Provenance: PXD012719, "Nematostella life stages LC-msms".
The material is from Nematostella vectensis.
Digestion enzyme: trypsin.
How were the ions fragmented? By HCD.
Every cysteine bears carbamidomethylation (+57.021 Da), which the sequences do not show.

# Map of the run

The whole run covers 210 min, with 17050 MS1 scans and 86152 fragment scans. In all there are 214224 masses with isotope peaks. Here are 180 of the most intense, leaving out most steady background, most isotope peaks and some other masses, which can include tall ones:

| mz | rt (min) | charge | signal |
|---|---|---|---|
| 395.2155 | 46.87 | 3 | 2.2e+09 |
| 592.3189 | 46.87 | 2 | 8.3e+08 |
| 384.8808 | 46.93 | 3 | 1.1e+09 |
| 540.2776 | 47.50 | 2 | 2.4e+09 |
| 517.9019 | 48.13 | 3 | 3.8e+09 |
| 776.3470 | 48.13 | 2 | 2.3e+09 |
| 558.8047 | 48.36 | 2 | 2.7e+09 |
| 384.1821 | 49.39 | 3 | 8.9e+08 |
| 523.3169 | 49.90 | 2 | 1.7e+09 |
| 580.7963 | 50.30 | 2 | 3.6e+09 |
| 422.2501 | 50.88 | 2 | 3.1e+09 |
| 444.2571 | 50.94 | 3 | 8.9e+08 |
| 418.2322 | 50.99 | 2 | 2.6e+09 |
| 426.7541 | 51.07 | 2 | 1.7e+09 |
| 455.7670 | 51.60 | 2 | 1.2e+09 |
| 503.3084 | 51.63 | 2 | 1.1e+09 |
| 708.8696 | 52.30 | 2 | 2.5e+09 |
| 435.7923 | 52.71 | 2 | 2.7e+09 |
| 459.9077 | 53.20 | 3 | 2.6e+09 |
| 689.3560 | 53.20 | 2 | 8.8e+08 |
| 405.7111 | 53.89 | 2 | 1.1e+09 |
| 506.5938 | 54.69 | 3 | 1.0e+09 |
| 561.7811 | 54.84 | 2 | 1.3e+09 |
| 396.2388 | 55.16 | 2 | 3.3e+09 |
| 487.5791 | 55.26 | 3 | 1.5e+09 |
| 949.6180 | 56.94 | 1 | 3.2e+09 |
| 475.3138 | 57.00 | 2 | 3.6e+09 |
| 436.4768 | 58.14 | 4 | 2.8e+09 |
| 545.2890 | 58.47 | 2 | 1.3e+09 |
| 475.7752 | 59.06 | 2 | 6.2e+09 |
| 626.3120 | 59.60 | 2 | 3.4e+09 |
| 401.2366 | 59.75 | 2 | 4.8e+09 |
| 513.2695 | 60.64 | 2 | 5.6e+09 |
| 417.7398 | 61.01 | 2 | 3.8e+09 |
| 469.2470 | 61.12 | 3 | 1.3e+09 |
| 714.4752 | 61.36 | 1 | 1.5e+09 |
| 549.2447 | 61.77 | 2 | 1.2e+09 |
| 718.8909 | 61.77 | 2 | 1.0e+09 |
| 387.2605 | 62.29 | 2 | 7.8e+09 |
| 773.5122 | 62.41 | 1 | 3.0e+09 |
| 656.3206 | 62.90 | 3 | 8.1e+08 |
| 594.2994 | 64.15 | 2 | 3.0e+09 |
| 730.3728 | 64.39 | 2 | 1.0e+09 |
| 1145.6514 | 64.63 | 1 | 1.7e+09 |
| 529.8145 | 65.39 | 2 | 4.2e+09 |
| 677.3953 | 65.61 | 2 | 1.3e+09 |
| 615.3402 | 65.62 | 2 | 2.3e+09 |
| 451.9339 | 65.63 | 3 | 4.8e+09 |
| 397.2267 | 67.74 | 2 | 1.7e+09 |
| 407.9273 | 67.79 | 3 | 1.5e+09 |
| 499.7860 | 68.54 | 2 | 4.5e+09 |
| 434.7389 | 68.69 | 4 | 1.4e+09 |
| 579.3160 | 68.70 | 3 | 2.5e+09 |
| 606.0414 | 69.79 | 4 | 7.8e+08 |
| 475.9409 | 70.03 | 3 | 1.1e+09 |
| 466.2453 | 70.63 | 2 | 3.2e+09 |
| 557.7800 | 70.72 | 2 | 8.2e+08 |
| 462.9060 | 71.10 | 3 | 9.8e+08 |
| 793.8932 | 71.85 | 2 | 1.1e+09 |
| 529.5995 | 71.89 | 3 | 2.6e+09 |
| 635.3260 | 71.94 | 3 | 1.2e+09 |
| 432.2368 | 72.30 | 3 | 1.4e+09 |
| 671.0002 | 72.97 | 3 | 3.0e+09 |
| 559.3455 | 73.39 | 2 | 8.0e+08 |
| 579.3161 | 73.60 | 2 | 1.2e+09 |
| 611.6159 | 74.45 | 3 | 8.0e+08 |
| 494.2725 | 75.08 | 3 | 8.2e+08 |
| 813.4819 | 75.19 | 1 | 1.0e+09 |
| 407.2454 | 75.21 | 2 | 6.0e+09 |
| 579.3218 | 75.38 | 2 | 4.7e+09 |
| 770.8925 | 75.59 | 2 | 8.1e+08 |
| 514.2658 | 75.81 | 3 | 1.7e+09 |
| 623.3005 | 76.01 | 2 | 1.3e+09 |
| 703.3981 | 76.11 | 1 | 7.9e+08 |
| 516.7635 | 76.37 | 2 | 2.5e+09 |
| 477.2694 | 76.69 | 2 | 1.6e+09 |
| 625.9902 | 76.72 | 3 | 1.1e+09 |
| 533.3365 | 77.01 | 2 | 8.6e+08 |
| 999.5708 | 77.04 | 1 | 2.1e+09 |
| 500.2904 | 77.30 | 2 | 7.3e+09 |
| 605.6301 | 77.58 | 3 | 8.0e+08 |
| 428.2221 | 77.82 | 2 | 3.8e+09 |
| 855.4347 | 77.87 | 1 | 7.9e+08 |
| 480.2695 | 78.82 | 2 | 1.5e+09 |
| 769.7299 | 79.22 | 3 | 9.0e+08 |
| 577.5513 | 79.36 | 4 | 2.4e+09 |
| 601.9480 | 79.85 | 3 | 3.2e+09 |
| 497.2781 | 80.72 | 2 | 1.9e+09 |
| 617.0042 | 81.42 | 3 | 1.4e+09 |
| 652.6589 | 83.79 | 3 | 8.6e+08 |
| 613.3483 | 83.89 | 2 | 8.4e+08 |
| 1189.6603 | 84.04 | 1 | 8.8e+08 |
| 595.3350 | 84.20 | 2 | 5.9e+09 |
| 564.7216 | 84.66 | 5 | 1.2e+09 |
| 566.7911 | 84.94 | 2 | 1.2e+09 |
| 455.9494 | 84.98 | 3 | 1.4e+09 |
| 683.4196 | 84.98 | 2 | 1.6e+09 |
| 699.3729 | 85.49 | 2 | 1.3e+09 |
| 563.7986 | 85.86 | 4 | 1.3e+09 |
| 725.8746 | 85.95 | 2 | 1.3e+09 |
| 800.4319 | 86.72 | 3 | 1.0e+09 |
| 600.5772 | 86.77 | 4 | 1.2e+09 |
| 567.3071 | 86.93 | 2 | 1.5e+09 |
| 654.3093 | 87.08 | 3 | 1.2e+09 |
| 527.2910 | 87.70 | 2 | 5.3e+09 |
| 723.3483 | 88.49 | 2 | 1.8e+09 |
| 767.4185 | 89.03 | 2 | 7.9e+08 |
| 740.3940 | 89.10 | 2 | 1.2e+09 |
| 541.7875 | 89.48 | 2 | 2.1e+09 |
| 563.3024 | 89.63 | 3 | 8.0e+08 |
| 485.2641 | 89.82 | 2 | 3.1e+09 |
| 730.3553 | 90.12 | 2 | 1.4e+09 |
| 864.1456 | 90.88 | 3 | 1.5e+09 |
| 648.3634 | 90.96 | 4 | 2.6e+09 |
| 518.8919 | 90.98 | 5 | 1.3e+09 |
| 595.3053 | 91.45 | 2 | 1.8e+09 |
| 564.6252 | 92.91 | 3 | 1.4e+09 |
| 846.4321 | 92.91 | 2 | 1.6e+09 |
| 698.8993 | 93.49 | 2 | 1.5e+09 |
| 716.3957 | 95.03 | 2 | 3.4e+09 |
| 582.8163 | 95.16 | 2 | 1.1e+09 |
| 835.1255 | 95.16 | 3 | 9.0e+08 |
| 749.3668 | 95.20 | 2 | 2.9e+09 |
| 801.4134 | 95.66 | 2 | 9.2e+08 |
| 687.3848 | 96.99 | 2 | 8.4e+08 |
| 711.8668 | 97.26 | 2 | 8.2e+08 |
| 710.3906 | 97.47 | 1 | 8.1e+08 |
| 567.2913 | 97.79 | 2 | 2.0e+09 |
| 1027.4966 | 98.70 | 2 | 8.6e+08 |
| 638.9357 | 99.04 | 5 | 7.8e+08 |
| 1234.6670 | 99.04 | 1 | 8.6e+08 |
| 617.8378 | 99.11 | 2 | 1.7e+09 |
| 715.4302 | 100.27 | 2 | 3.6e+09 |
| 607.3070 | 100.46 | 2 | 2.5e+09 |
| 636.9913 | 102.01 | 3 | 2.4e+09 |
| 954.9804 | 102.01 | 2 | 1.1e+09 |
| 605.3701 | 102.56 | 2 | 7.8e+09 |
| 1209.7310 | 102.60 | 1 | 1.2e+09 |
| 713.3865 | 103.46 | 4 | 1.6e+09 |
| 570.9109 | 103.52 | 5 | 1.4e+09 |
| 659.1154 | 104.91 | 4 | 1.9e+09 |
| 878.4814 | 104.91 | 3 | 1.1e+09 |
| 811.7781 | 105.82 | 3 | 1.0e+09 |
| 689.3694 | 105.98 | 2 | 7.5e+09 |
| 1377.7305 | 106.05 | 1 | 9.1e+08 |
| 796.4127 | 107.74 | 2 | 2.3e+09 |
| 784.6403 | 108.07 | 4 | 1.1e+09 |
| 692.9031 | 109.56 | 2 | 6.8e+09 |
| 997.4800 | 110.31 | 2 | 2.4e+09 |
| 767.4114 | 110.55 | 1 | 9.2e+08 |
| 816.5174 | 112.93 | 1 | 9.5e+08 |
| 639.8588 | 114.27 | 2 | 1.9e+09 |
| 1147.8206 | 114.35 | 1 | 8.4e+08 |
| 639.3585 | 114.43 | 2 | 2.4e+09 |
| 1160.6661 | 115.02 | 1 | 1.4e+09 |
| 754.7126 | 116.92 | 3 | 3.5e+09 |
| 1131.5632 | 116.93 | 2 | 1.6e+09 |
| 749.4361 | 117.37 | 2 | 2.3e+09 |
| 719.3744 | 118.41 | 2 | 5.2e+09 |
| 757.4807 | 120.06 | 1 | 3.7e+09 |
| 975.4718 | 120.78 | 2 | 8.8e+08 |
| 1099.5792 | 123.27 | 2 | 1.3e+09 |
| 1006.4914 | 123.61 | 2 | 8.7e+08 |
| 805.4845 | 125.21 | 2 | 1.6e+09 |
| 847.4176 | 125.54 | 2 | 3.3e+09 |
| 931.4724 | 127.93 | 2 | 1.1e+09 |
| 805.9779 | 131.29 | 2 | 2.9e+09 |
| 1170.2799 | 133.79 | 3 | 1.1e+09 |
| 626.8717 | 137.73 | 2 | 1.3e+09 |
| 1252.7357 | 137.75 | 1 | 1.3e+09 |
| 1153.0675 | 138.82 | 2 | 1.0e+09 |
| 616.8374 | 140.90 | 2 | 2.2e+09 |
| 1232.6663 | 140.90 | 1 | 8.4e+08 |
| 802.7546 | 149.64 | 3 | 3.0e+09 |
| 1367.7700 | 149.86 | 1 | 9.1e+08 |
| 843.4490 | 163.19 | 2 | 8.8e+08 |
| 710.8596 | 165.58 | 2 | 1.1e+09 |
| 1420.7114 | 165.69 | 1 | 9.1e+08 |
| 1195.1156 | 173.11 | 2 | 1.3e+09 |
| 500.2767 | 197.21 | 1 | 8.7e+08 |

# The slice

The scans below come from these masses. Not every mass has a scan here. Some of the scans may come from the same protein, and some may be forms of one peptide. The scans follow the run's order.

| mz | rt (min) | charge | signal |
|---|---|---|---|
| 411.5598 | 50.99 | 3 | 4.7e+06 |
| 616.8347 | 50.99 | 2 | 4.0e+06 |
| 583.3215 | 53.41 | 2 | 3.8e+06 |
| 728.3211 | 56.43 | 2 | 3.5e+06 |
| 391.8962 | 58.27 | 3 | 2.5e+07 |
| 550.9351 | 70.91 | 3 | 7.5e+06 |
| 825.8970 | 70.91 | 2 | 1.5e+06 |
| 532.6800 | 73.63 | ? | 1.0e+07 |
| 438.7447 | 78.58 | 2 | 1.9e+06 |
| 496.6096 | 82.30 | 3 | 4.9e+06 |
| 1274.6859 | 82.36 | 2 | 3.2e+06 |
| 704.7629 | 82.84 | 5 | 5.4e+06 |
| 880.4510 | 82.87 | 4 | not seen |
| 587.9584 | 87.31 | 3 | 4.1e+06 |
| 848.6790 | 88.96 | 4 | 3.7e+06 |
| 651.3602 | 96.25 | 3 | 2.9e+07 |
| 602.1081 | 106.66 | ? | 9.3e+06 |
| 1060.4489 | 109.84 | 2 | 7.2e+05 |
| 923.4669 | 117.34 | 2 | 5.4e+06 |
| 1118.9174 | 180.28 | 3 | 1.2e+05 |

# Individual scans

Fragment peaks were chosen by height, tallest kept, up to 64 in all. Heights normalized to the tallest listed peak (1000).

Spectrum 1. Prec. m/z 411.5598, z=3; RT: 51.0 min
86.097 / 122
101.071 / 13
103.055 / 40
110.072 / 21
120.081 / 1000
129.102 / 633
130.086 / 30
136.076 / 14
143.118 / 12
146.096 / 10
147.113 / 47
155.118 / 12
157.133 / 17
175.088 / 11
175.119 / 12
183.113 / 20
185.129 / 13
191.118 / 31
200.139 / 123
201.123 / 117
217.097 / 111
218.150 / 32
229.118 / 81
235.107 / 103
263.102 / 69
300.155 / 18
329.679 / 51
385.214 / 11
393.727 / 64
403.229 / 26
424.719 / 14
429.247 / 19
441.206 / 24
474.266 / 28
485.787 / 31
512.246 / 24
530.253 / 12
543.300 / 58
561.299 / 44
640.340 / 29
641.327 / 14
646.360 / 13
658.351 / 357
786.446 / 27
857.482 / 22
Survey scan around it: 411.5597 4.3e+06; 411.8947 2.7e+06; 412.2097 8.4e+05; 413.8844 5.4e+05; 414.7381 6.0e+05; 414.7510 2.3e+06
Top candidate: FDLAKPSAGQAK (high, 99%)
Protein: alpha-L-fucosidase (NEMVEDRAFT_v1g203311, A7RWS4)
Explained peaks:
- imm L/I, 86.097
- imm Q, 101.071
- imm F, 120.081
- y1-H2O, 129.102
- y1-NH3, 130.086
- y1, 147.113
- internal LA-CO, 157.133
- internal LA, 185.129
- y2-H2O, 200.139
- y2-NH3, 201.123
- y2, 218.150
- internal DL, 229.118
- a2, 235.107
- b2, 263.102
- internal DLA, 300.155
- y7++, 329.679
- y8-NH3++, 385.214
- y8++, 393.727
- y4, 403.229
- y9++, 429.247
- internal PSAGQ, 441.206
- y5, 474.266
- y10++, 485.787
- internal PSAGQA, 512.246
- y11++, 543.300
- y6, 561.299
- y7-H2O, 640.340
- y7-NH3, 641.327
- y7, 658.351
- y8, 786.446
- y9, 857.482

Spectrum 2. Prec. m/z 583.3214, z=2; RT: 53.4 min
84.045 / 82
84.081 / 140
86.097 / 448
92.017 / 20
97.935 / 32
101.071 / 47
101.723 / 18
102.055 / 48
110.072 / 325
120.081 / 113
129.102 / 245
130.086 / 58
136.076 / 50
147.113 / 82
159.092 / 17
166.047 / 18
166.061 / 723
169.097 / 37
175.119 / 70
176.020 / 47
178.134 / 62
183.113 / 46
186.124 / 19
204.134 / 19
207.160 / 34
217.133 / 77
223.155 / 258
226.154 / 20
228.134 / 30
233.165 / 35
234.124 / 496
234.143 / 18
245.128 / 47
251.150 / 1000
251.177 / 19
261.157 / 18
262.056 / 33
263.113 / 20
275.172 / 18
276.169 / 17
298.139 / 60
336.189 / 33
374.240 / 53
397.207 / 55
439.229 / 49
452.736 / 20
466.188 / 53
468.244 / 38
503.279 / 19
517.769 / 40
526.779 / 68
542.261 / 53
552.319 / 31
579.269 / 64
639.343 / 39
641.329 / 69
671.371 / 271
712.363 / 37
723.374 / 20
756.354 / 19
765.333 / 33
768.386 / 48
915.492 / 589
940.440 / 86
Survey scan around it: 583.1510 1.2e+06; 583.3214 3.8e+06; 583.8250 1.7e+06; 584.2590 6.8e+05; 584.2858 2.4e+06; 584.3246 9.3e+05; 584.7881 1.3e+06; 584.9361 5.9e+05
Top candidate: IHPFPAEVAGK (high, 99%)
Protein: alpha-L-fucosidase (NEMVEDRAFT_v1g203311, A7RWS4)
Explained peaks:
- imm E-H2O, 84.045
- imm K-NH3, 84.081
- imm L/I, 86.097
- imm E, 102.055
- imm H, 110.072
- imm F, 120.081
- y1-H2O, 129.102
- y1-NH3, 130.086
- y1, 147.113
- internal PA, 169.097
- y2-H2O, 186.124
- y2, 204.134
- internal PF-CO, 217.133
- a2, 223.155
- internal PF, 245.128
- b2, 251.150
- y3, 275.172
- internal PAE, 298.139
- y7++, 336.189
- y4, 374.240
- internal PAEV, 397.207
- internal PAEVA, 468.244
- y5, 503.279
- y10-H2O++, 517.769
- y10++, 526.779
- internal PFPAE, 542.261
- internal PFPAEV, 641.329
- y7, 671.371
- y9, 915.492
Apparently also in the isolation window: LNGDESIYTR (2+, m/z 584.28): y1 175.119, b2 228.134, y2 276.169, y3 439.229, y5 639.343, y6 768.386, y8 940.440

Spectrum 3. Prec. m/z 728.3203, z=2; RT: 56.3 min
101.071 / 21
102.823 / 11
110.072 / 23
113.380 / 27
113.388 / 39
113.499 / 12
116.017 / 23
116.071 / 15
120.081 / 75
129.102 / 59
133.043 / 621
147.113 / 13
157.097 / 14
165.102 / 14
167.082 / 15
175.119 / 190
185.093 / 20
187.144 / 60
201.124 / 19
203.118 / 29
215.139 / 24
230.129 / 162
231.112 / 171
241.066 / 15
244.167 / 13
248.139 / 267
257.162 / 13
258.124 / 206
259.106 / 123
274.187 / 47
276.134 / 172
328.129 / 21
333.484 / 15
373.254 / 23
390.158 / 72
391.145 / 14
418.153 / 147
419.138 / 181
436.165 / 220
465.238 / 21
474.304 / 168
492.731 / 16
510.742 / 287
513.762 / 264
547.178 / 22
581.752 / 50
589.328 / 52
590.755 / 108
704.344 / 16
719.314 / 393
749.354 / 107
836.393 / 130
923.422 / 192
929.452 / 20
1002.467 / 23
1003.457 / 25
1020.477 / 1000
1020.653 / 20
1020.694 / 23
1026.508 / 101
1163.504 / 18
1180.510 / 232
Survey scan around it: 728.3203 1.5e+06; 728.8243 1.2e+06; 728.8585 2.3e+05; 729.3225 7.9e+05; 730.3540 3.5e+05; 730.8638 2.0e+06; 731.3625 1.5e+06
Top candidate: QFCPSSCDTVVR (high, 99%)
Protein: alpha-L-fucosidase (NEMVEDRAFT_v1g203311, A7RWS4)
Explained peaks:
- a1, 101.071
- imm F, 120.081
- imm C(cam), 133.043
- internal PS-CO, 157.097
- internal PS-H2O, 167.082
- y1, 175.119
- internal PS, 185.093
- internal TV, 201.124
- a2, 248.139
- y2-NH3, 257.162
- b2-H2O, 258.124
- b2-NH3, 259.106
- y2, 274.187
- b2, 276.134
- y3, 373.254
- b3-H2O, 418.153
- b3-NH3, 419.138
- b3, 436.165
- y4, 474.304
- y9++, 510.742
- internal PSSCD, 547.178
- y10-H2O++, 581.752
- y5, 589.328
- y10++, 590.755
- p-H2O++, 719.314
- y6, 749.354
- y7, 836.393
- y8, 923.422
- y9-H2O, 1002.467
- y9-NH3, 1003.457
- y9, 1020.477
- y10, 1180.510

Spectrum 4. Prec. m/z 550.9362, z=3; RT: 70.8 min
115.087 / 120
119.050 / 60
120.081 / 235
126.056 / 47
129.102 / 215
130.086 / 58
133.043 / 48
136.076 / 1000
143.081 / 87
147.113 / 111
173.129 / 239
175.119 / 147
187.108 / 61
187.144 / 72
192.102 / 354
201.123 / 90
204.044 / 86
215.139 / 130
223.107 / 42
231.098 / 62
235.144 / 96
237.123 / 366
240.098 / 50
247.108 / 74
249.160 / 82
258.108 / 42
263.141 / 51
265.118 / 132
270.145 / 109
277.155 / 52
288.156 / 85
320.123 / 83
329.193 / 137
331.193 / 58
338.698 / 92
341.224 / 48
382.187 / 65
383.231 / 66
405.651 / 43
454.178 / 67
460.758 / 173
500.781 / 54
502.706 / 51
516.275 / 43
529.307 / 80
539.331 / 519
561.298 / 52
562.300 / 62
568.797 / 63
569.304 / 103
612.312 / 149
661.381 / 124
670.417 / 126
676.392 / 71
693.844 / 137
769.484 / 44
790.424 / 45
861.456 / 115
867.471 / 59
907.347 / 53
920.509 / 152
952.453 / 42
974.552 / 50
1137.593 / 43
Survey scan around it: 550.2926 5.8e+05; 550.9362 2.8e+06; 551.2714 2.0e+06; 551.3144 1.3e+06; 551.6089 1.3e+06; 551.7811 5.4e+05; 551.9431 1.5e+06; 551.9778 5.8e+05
Top candidate: YTYSSEPFHPLPGR (high, 99%)
Protein: Uncharacterized protein (NEMVEDRAFT_v1g237598, A7SYK6)
Explained peaks:
- imm F, 120.081
- imm Y, 136.076
- y1, 175.119
- a2, 237.123
- b2-H2O, 247.108
- b2, 265.118
- y3, 329.193
- y6++, 338.698
- internal PFH, 382.187
- y8++, 460.758
- y9-H2O++, 516.275
- y5, 539.331
- y10++, 568.797
- y11++, 612.312
- y6, 676.392
- y12++, 693.844
- y8, 920.509

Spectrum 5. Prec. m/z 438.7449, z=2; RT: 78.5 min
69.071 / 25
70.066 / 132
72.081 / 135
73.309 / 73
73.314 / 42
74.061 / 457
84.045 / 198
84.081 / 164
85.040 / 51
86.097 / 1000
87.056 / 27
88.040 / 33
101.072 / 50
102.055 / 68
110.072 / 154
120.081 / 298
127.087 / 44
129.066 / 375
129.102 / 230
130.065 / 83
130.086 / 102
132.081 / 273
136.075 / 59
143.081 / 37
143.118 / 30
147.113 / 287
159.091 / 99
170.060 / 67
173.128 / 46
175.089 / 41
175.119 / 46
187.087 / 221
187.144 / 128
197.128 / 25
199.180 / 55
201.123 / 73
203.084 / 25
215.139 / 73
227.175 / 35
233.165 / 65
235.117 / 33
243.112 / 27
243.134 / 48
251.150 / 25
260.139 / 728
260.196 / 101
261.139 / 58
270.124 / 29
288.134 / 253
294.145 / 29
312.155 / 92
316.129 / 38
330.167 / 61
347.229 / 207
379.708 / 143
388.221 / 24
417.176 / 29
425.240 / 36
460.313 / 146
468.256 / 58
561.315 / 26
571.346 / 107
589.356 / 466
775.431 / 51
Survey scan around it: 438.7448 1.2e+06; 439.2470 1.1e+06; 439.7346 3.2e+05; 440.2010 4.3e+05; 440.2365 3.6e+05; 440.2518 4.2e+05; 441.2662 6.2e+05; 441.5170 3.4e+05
Top candidate: TWEISIK (high, 99%)
Protein: alpha-L-fucosidase (NEMVEDRAFT_v1g203311, A7RWS4)
Explained peaks:
- a1, 74.061
- imm E-H2O, 84.045
- imm K-NH3, 84.081
- imm L/I, 86.097
- imm E, 102.055
- y1-H2O, 129.102
- y1-NH3, 130.086
- y1, 147.113
- imm W, 159.091
- internal IS-CO, 173.128
- internal IS, 201.123
- internal EI-CO, 215.139
- internal EI, 243.134
- a2, 260.139
- y2, 260.196
- b2-H2O, 270.124
- b2, 288.134
- internal EIS-H2O, 312.155
- internal WE, 316.129
- internal EIS, 330.167
- y3, 347.229
- y6-NH3++, 379.708
- y6++, 388.221
- b3, 417.176
- y4, 460.313
- y5-H2O, 571.346
- y5, 589.356
- y6, 775.431

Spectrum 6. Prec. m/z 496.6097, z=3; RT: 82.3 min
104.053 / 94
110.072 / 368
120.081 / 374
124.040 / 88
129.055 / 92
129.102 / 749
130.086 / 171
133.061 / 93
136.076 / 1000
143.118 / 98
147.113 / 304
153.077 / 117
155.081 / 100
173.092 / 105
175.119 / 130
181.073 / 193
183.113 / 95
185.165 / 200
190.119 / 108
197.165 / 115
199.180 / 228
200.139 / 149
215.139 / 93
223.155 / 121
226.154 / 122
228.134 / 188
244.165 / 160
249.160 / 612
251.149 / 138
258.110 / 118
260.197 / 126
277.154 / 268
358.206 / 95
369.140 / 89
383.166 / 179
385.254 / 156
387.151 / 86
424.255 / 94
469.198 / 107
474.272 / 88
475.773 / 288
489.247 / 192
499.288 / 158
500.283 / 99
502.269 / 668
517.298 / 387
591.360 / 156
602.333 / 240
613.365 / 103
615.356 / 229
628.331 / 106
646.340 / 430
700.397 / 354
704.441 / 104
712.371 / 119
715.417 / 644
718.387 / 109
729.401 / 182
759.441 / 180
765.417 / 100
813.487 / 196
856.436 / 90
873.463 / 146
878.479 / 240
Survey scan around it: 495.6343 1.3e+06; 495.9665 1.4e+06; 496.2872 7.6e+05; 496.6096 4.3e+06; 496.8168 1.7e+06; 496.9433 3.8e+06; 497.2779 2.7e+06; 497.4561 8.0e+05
Top candidate: KMEIINLEEQIK (high, 99%)
Protein: Golgi integral membrane protein 4 (NEMVEDRAFT_v1g243097, A7S603)
Explained peaks:
- imm M, 104.053
- y1-H2O, 129.102
- y1-NH3, 130.086
- y1, 147.113
- y2, 260.197
- internal EEQ-H2O, 369.140
- internal EEQ, 387.151
- a4, 474.272
- y4-H2O, 499.288
- b4, 502.269
- y4, 517.298
- b5, 615.356
- y5-H2O, 628.331
- y5, 646.340
- b6-NH3, 712.371
- b6, 729.401
- y7-NH3, 856.436
- y7, 873.463

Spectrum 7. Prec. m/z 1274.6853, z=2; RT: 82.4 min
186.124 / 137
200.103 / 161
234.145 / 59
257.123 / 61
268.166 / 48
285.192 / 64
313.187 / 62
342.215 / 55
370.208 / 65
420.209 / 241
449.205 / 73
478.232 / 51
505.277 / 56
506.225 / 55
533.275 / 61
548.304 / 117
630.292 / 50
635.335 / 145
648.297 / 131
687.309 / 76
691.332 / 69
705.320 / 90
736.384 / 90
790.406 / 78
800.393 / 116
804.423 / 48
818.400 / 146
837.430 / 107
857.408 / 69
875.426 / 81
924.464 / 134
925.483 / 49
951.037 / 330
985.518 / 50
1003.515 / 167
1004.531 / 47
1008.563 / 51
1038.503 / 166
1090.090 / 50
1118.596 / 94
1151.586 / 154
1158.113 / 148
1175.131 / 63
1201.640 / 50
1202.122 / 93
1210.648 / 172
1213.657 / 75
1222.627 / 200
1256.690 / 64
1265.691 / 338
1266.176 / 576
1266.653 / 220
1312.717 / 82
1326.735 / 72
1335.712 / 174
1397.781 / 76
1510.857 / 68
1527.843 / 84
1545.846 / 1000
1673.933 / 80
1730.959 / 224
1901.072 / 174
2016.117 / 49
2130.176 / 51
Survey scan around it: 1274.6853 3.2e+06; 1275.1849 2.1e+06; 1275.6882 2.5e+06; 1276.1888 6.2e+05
Top candidate: GAALGYDGLGKPILALNSTTSKGESK (high, 99%)
Protein: Uncharacterized protein (NEMVEDRAFT_v1g237598, A7SYK6)
Explained peaks:
- internal GK, 186.124
- b3, 200.103
- y2, 234.145
- a4, 285.192
- b4, 313.187
- a5, 342.215
- b5, 370.208
- y4, 420.209
- internal LGYD, 449.205
- a6, 505.277
- b6, 533.275
- y5, 548.304
- b7-H2O, 630.292
- y6, 635.335
- b7, 648.297
- b8-H2O, 687.309
- b8, 705.320
- y7, 736.384
- a9, 790.406
- b9-H2O, 800.393
- b9, 818.400
- y8, 837.430
- b10-H2O, 857.408
- b10, 875.426
- y9, 924.464
- y19++, 951.037
- b11-H2O, 985.518
- b11, 1003.515
- y10, 1038.503
- y21++, 1090.090
- y22++, 1118.596
- y11, 1151.586
- b24++, 1158.113
- y23++, 1175.131
- b25++, 1201.640
- y24++, 1210.648
- b13, 1213.657
- y12, 1222.627
- p-H2O++, 1265.691
- p-NH3++, 1266.176
- b14, 1326.735
- y13, 1335.712
- b15, 1397.781
- b16, 1510.857
- y15-H2O, 1527.843
- y15, 1545.846
- y16, 1673.933
- y17, 1730.959
- y19, 1901.072

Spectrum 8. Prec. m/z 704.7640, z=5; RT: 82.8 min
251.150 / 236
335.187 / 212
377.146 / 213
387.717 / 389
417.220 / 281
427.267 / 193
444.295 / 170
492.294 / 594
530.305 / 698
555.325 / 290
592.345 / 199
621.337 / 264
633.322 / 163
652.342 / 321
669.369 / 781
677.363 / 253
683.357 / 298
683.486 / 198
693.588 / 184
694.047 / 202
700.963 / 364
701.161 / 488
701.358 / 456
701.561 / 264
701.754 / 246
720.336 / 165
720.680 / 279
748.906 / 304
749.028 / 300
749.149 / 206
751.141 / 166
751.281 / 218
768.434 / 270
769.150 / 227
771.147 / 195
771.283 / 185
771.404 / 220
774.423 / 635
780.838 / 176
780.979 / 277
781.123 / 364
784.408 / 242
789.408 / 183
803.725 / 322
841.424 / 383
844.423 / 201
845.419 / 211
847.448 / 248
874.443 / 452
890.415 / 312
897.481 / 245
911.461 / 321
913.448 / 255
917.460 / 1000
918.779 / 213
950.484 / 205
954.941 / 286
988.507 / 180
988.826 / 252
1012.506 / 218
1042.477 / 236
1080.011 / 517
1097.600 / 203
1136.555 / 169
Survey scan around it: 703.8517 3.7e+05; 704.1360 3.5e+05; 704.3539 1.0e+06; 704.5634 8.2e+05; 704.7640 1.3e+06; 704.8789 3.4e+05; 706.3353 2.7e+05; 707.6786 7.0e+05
Top candidate: KANLQNVEVIHIHIEGNAEHTKEEYEGIFR via the M+2 peak (high, 99%)
Protein: Uncharacterized protein (NEMVEDRAFT_v1g237598, A7SYK6)
Explained peaks:
- internal IH, 251.150
- b6++, 335.187
- b4, 427.267
- y4, 492.294
- b5, 555.325
- y5, 621.337
- b6-NH3, 652.342
- b6, 669.369
- p-NH3^5, 700.963
- p-NH3^5 isotope, 701.161
- p-NH3^5 2nd isotope, 701.358
- p-NH3^5 3rd isotope, 701.561
- y18+++, 720.336
- b7, 768.434
- y6, 784.408
- y20+++, 803.725
- y21+++, 841.424
- y22+++, 874.443
- y15++, 890.415
- b8, 897.481
- y7, 913.448
- y23+++, 917.460
- y24+++, 950.484
- y16++, 954.941
- y25+++, 988.507
- y8, 1042.477
- y18++, 1080.011
- y19++, 1136.555

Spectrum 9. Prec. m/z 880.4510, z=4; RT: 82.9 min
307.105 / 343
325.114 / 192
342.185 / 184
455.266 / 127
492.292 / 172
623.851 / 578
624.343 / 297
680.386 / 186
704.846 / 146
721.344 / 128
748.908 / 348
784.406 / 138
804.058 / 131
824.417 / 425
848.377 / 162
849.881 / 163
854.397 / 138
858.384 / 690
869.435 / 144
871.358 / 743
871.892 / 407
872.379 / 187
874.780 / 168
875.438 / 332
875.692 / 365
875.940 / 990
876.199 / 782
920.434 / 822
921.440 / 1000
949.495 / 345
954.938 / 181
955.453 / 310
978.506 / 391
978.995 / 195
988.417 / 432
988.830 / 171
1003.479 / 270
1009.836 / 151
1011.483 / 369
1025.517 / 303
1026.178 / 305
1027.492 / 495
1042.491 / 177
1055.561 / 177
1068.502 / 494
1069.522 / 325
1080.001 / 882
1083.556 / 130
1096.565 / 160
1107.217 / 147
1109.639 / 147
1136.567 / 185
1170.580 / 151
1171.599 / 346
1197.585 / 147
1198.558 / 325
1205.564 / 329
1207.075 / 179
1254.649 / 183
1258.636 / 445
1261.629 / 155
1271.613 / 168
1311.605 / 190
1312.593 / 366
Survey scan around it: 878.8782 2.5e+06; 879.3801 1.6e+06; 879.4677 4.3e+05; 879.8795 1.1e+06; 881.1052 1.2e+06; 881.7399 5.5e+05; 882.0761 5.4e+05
Top candidate: KANLQNVEVIHIHIEGNAEHTKEEYEGIFR via the M+1 peak (fairly high, 90%)
Protein: Uncharacterized protein (NEMVEDRAFT_v1g237598, A7SYK6)
Explained peaks:
- y4, 492.292
- b11++, 623.851
- b12++, 680.386
- y11++, 704.846
- b13++, 748.908
- y6, 784.406
- p-H2O++++, 875.692
- p-NH3++++, 875.940
- p-NH3++++ isotope, 876.199
- y16++, 954.938
- y17++, 1011.483
- y8, 1042.491
- b19++, 1055.561
- y18++, 1080.001
- b10, 1109.639
- y19++, 1136.567
- y9, 1170.580
- y21++, 1261.629
- y10, 1271.613

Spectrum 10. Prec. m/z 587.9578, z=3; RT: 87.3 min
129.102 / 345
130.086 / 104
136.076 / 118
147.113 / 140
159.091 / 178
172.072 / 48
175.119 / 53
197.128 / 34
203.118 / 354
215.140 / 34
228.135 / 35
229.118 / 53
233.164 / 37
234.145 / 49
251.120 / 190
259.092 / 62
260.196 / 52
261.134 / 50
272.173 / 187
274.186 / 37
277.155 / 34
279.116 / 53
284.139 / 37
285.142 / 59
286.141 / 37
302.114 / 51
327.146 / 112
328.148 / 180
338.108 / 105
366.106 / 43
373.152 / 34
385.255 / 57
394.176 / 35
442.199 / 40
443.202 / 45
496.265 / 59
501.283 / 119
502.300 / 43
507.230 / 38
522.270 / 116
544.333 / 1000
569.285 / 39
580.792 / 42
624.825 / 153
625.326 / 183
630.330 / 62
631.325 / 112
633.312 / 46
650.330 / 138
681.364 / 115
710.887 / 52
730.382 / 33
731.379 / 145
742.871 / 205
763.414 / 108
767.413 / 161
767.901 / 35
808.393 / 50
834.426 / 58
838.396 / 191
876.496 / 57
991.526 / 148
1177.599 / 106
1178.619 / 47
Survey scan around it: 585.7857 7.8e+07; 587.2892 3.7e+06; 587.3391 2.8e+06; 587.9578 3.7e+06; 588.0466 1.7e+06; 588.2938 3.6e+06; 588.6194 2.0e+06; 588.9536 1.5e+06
Top candidate: GGNGDLAWDLIQSCKK (high, 99%)
Protein: alpha-L-fucosidase (NEMVEDRAFT_v1g203311, A7RWS4)
Explained peaks:
- y1-H2O, 129.102
- y1-NH3, 130.086
- y1, 147.113
- imm W, 159.091
- internal GDL, 286.141
- internal AWD, 373.152
- y8++, 496.265
- y4, 522.270
- y9-NH3++, 580.792
- y10++, 624.825
- y10++ isotope, 625.326
- y5, 650.330
- y11++, 681.364
- y6, 763.414
- y7, 876.496
- y8, 991.526
- y9, 1177.599

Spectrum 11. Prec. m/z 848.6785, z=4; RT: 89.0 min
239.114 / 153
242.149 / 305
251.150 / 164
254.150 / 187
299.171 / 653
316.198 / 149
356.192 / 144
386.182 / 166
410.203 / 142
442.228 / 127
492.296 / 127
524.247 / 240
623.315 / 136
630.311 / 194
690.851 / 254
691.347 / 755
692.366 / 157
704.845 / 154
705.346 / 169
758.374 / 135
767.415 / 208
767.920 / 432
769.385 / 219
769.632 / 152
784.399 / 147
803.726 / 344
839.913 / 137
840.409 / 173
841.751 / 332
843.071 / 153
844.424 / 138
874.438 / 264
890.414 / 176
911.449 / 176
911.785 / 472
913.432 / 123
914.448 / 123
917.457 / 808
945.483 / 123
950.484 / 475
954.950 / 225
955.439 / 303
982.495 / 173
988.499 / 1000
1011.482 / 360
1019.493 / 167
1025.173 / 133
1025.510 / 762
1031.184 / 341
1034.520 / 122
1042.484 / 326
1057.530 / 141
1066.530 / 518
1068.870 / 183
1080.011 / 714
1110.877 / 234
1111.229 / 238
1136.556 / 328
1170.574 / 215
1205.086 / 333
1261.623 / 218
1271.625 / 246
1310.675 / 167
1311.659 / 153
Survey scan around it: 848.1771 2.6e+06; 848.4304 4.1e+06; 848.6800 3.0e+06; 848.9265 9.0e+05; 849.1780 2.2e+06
Top candidate: ANLQNVEVIHIHIEGNAEHTKEEYEGIFR via the M+2 peak (high, 99%)
Protein: Uncharacterized protein (NEMVEDRAFT_v1g237598, A7SYK6)
Explained peaks:
- internal HT, 239.114
- internal LQ, 242.149
- internal IH, 251.150
- b3, 299.171
- internal NLQ, 356.192
- b4-NH3, 410.203
- internal NVEV, 442.228
- y4, 492.296
- b5-NH3, 524.247
- b6-NH3, 623.315
- y11++, 704.845
- y11++ isotope, 705.346
- b7, 769.385
- y6, 784.399
- y20+++, 803.726
- y22+++, 874.438
- y15++, 890.414
- y7, 913.432
- y23+++, 917.457
- y24+++, 950.484
- y16++, 954.950
- b18-H2O++, 982.495
- y25+++, 988.499
- y17++, 1011.482
- y26+++, 1031.184
- y8, 1042.484
- y27+++, 1068.870
- y18++, 1080.011
- y19++, 1136.556
- y9, 1170.574
- y20++, 1205.086
- y21++, 1261.623
- y10, 1271.625

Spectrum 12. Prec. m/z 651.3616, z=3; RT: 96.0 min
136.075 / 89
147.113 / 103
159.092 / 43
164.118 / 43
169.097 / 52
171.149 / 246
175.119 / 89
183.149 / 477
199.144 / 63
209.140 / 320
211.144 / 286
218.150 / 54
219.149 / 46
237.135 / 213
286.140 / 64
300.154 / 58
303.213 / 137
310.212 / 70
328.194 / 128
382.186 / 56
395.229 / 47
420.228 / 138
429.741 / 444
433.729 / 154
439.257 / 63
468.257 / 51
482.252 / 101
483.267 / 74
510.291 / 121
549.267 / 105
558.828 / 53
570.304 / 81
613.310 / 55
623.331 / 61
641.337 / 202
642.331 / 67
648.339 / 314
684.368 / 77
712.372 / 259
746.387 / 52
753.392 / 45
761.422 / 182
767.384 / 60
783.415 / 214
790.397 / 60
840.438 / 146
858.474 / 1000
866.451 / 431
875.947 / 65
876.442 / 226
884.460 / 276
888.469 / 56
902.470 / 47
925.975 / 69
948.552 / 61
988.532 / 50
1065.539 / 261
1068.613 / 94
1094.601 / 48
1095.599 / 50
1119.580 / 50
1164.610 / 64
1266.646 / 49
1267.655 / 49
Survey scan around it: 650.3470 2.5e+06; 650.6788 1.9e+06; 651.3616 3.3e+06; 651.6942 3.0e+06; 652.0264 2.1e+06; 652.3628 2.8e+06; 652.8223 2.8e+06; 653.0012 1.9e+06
Top candidate: VFVHSAAATPIPLVEAMAK (high, 99%)
Protein: Uncharacterized protein (NEMVEDRAFT_v1g237598, A7SYK6)
Explained peaks:
- y1, 147.113
- internal PI-CO, 183.149
- internal VH-CO, 209.140
- internal PI, 211.144
- y2, 218.150
- a2, 219.149
- internal VH, 237.135
- internal VEA, 300.154
- internal PLV, 310.212
- y4, 420.228
- y8++, 429.741
- b9-H2O++, 433.729
- internal PLVE, 439.257
- b10-H2O++, 482.252
- b4, 483.267
- internal PLVEA, 510.291
- y5, 549.267
- b5, 570.304
- b6-H2O, 623.331
- b6, 641.337
- y6, 648.339
- b7, 712.372
- y7, 761.422
- b8, 783.415
- y8, 858.474
- b9-H2O, 866.451
- b9, 884.460
- y10, 1068.613
- b11, 1094.601
- b11 isotope, 1095.599

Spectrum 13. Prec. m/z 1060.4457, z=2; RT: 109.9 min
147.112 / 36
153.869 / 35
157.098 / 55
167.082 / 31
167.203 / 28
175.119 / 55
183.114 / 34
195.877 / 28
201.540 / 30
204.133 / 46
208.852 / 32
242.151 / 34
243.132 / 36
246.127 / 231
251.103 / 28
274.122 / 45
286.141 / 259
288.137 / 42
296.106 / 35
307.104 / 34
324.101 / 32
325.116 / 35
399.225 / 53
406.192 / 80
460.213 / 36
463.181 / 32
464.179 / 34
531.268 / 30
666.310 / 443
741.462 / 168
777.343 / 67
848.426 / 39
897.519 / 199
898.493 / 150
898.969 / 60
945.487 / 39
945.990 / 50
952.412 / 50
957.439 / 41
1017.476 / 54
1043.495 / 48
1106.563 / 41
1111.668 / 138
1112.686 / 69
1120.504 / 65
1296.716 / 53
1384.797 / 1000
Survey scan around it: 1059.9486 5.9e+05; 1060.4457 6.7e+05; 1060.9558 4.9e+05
Top candidate: no peptide assigned

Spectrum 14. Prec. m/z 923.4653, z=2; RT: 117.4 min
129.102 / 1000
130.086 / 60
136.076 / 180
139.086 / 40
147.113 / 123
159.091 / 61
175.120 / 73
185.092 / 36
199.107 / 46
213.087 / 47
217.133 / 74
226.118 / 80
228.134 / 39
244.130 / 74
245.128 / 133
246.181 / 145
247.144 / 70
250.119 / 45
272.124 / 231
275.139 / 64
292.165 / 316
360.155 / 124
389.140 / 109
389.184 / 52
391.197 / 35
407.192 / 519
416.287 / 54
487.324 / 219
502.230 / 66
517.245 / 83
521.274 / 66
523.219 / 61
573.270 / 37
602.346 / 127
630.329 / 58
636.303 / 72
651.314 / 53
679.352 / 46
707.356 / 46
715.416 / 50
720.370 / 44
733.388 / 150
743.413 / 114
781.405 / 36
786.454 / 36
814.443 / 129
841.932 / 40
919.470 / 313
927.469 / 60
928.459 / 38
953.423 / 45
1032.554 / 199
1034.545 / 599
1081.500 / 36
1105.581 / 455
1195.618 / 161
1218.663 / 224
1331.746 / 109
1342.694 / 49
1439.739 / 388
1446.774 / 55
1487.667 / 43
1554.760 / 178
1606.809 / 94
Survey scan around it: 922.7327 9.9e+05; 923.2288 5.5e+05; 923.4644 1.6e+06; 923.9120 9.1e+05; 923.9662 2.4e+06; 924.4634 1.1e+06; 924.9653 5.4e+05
Top candidate: YKDPFYLWMDAGIVK (high, 99%)
Protein: alpha-L-fucosidase (NEMVEDRAFT_v1g203311, A7RWS4)
Explained peaks:
- y1-H2O, 129.102
- y1-NH3, 130.086
- imm Y, 136.076
- y1, 147.113
- imm W, 159.091
- internal DP-CO, 185.092
- internal DP, 213.087
- internal PF-CO, 217.133
- internal KD, 244.130
- internal PF, 245.128
- y2, 246.181
- b2-NH3, 275.139
- b2, 292.165
- internal DPF, 360.155
- b3-H2O, 389.184
- b3, 407.192
- y4, 416.287
- y5, 487.324
- internal PFYL, 521.274
- internal DPFY, 523.219
- y6, 602.346
- b5, 651.314
- internal PFYLW, 707.356
- y12++, 720.370
- y7, 733.388
- y14++, 841.932
- y8, 919.470
- b7, 927.469
- y9, 1032.554
- y10, 1195.618
- y11, 1342.694
- y12, 1439.739
- b12, 1487.667
- y13, 1554.760

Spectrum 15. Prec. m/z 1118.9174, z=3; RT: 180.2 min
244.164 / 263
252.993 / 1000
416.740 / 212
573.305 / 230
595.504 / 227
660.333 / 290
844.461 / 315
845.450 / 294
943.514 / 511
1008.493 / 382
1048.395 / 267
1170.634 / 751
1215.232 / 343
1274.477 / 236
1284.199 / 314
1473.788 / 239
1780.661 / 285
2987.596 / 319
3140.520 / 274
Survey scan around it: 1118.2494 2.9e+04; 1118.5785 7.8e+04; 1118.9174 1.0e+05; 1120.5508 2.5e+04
Top candidate: VFEFIDNNPFVVMLDVGFVNLVAISSQNPK via the M+2 peak (low, 55%) or other (low, 45%)
Protein: Uncharacterized protein (NEMVEDRAFT_v1g237598, A7SYK6), if the peptide is right
Explained peaks:
- y2, 244.164
- y5, 573.305
- y6, 660.333
- y8, 844.461
- y9, 943.514
- y11, 1170.634
- y14, 1473.788

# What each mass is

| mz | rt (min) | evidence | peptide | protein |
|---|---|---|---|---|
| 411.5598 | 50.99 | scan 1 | FDLAKPSAGQAK | alpha-L-fucosidase (A7RWS4) |
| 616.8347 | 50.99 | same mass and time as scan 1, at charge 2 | FDLAKPSAGQAK | alpha-L-fucosidase (A7RWS4) |
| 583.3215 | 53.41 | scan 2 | IHPFPAEVAGK | alpha-L-fucosidase (A7RWS4) |
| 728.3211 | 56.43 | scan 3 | QFCPSSCDTVVR | alpha-L-fucosidase (A7RWS4) |
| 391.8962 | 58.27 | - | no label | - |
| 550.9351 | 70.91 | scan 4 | YTYSSEPFHPLPGR | Uncharacterized protein (A7SYK6) |
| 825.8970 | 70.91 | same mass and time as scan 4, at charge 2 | YTYSSEPFHPLPGR | Uncharacterized protein (A7SYK6) |
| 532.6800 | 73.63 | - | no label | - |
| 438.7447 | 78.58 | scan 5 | TWEISIK | alpha-L-fucosidase (A7RWS4) |
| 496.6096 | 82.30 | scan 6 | KMEIINLEEQIK | Golgi integral membrane protein 4 (A7S603) |
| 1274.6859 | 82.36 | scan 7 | GAALGYDGLGKPILALNSTTSKGESK | Uncharacterized protein (A7SYK6) |
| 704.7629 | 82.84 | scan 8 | KANLQNVEVIHIHIEGNAEHTKEEYEGIFR via the M+2 peak | Uncharacterized protein (A7SYK6) |
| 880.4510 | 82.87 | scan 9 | KANLQNVEVIHIHIEGNAEHTKEEYEGIFR via the M+1 peak | Uncharacterized protein (A7SYK6) |
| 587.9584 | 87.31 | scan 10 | GGNGDLAWDLIQSCKK | alpha-L-fucosidase (A7RWS4) |
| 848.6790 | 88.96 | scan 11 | ANLQNVEVIHIHIEGNAEHTKEEYEGIFR via the M+2 peak | Uncharacterized protein (A7SYK6) |
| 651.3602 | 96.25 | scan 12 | VFVHSAAATPIPLVEAMAK | Uncharacterized protein (A7SYK6) |
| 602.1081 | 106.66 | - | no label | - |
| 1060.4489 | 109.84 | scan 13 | no label | - |
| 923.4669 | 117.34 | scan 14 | YKDPFYLWMDAGIVK | alpha-L-fucosidase (A7RWS4) |
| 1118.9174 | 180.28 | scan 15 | VFEFIDNNPFVVMLDVGFVNLVAISSQNPK via the M+2 peak (uncertain) | Uncharacterized protein (A7SYK6), if the peptide is right |

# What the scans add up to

- Scans 1, 2, 3, 5, 10 and 14: 6 peptides of alpha-L-fucosidase (NEMVEDRAFT_v1g203311, A7RWS4). These scans cover residues 24-35, 118-133, 184-198, 270-281, 365-371 and 416-426 of its 504 residues.
- Scans 4, 7, 8, 9, 11 and 12: 5 peptides of Uncharacterized protein (NEMVEDRAFT_v1g237598, A7SYK6). These scans cover residues 42-55, 75-93, 97-126 and 394-419 of its 488 residues. Scan 15 may belong here too.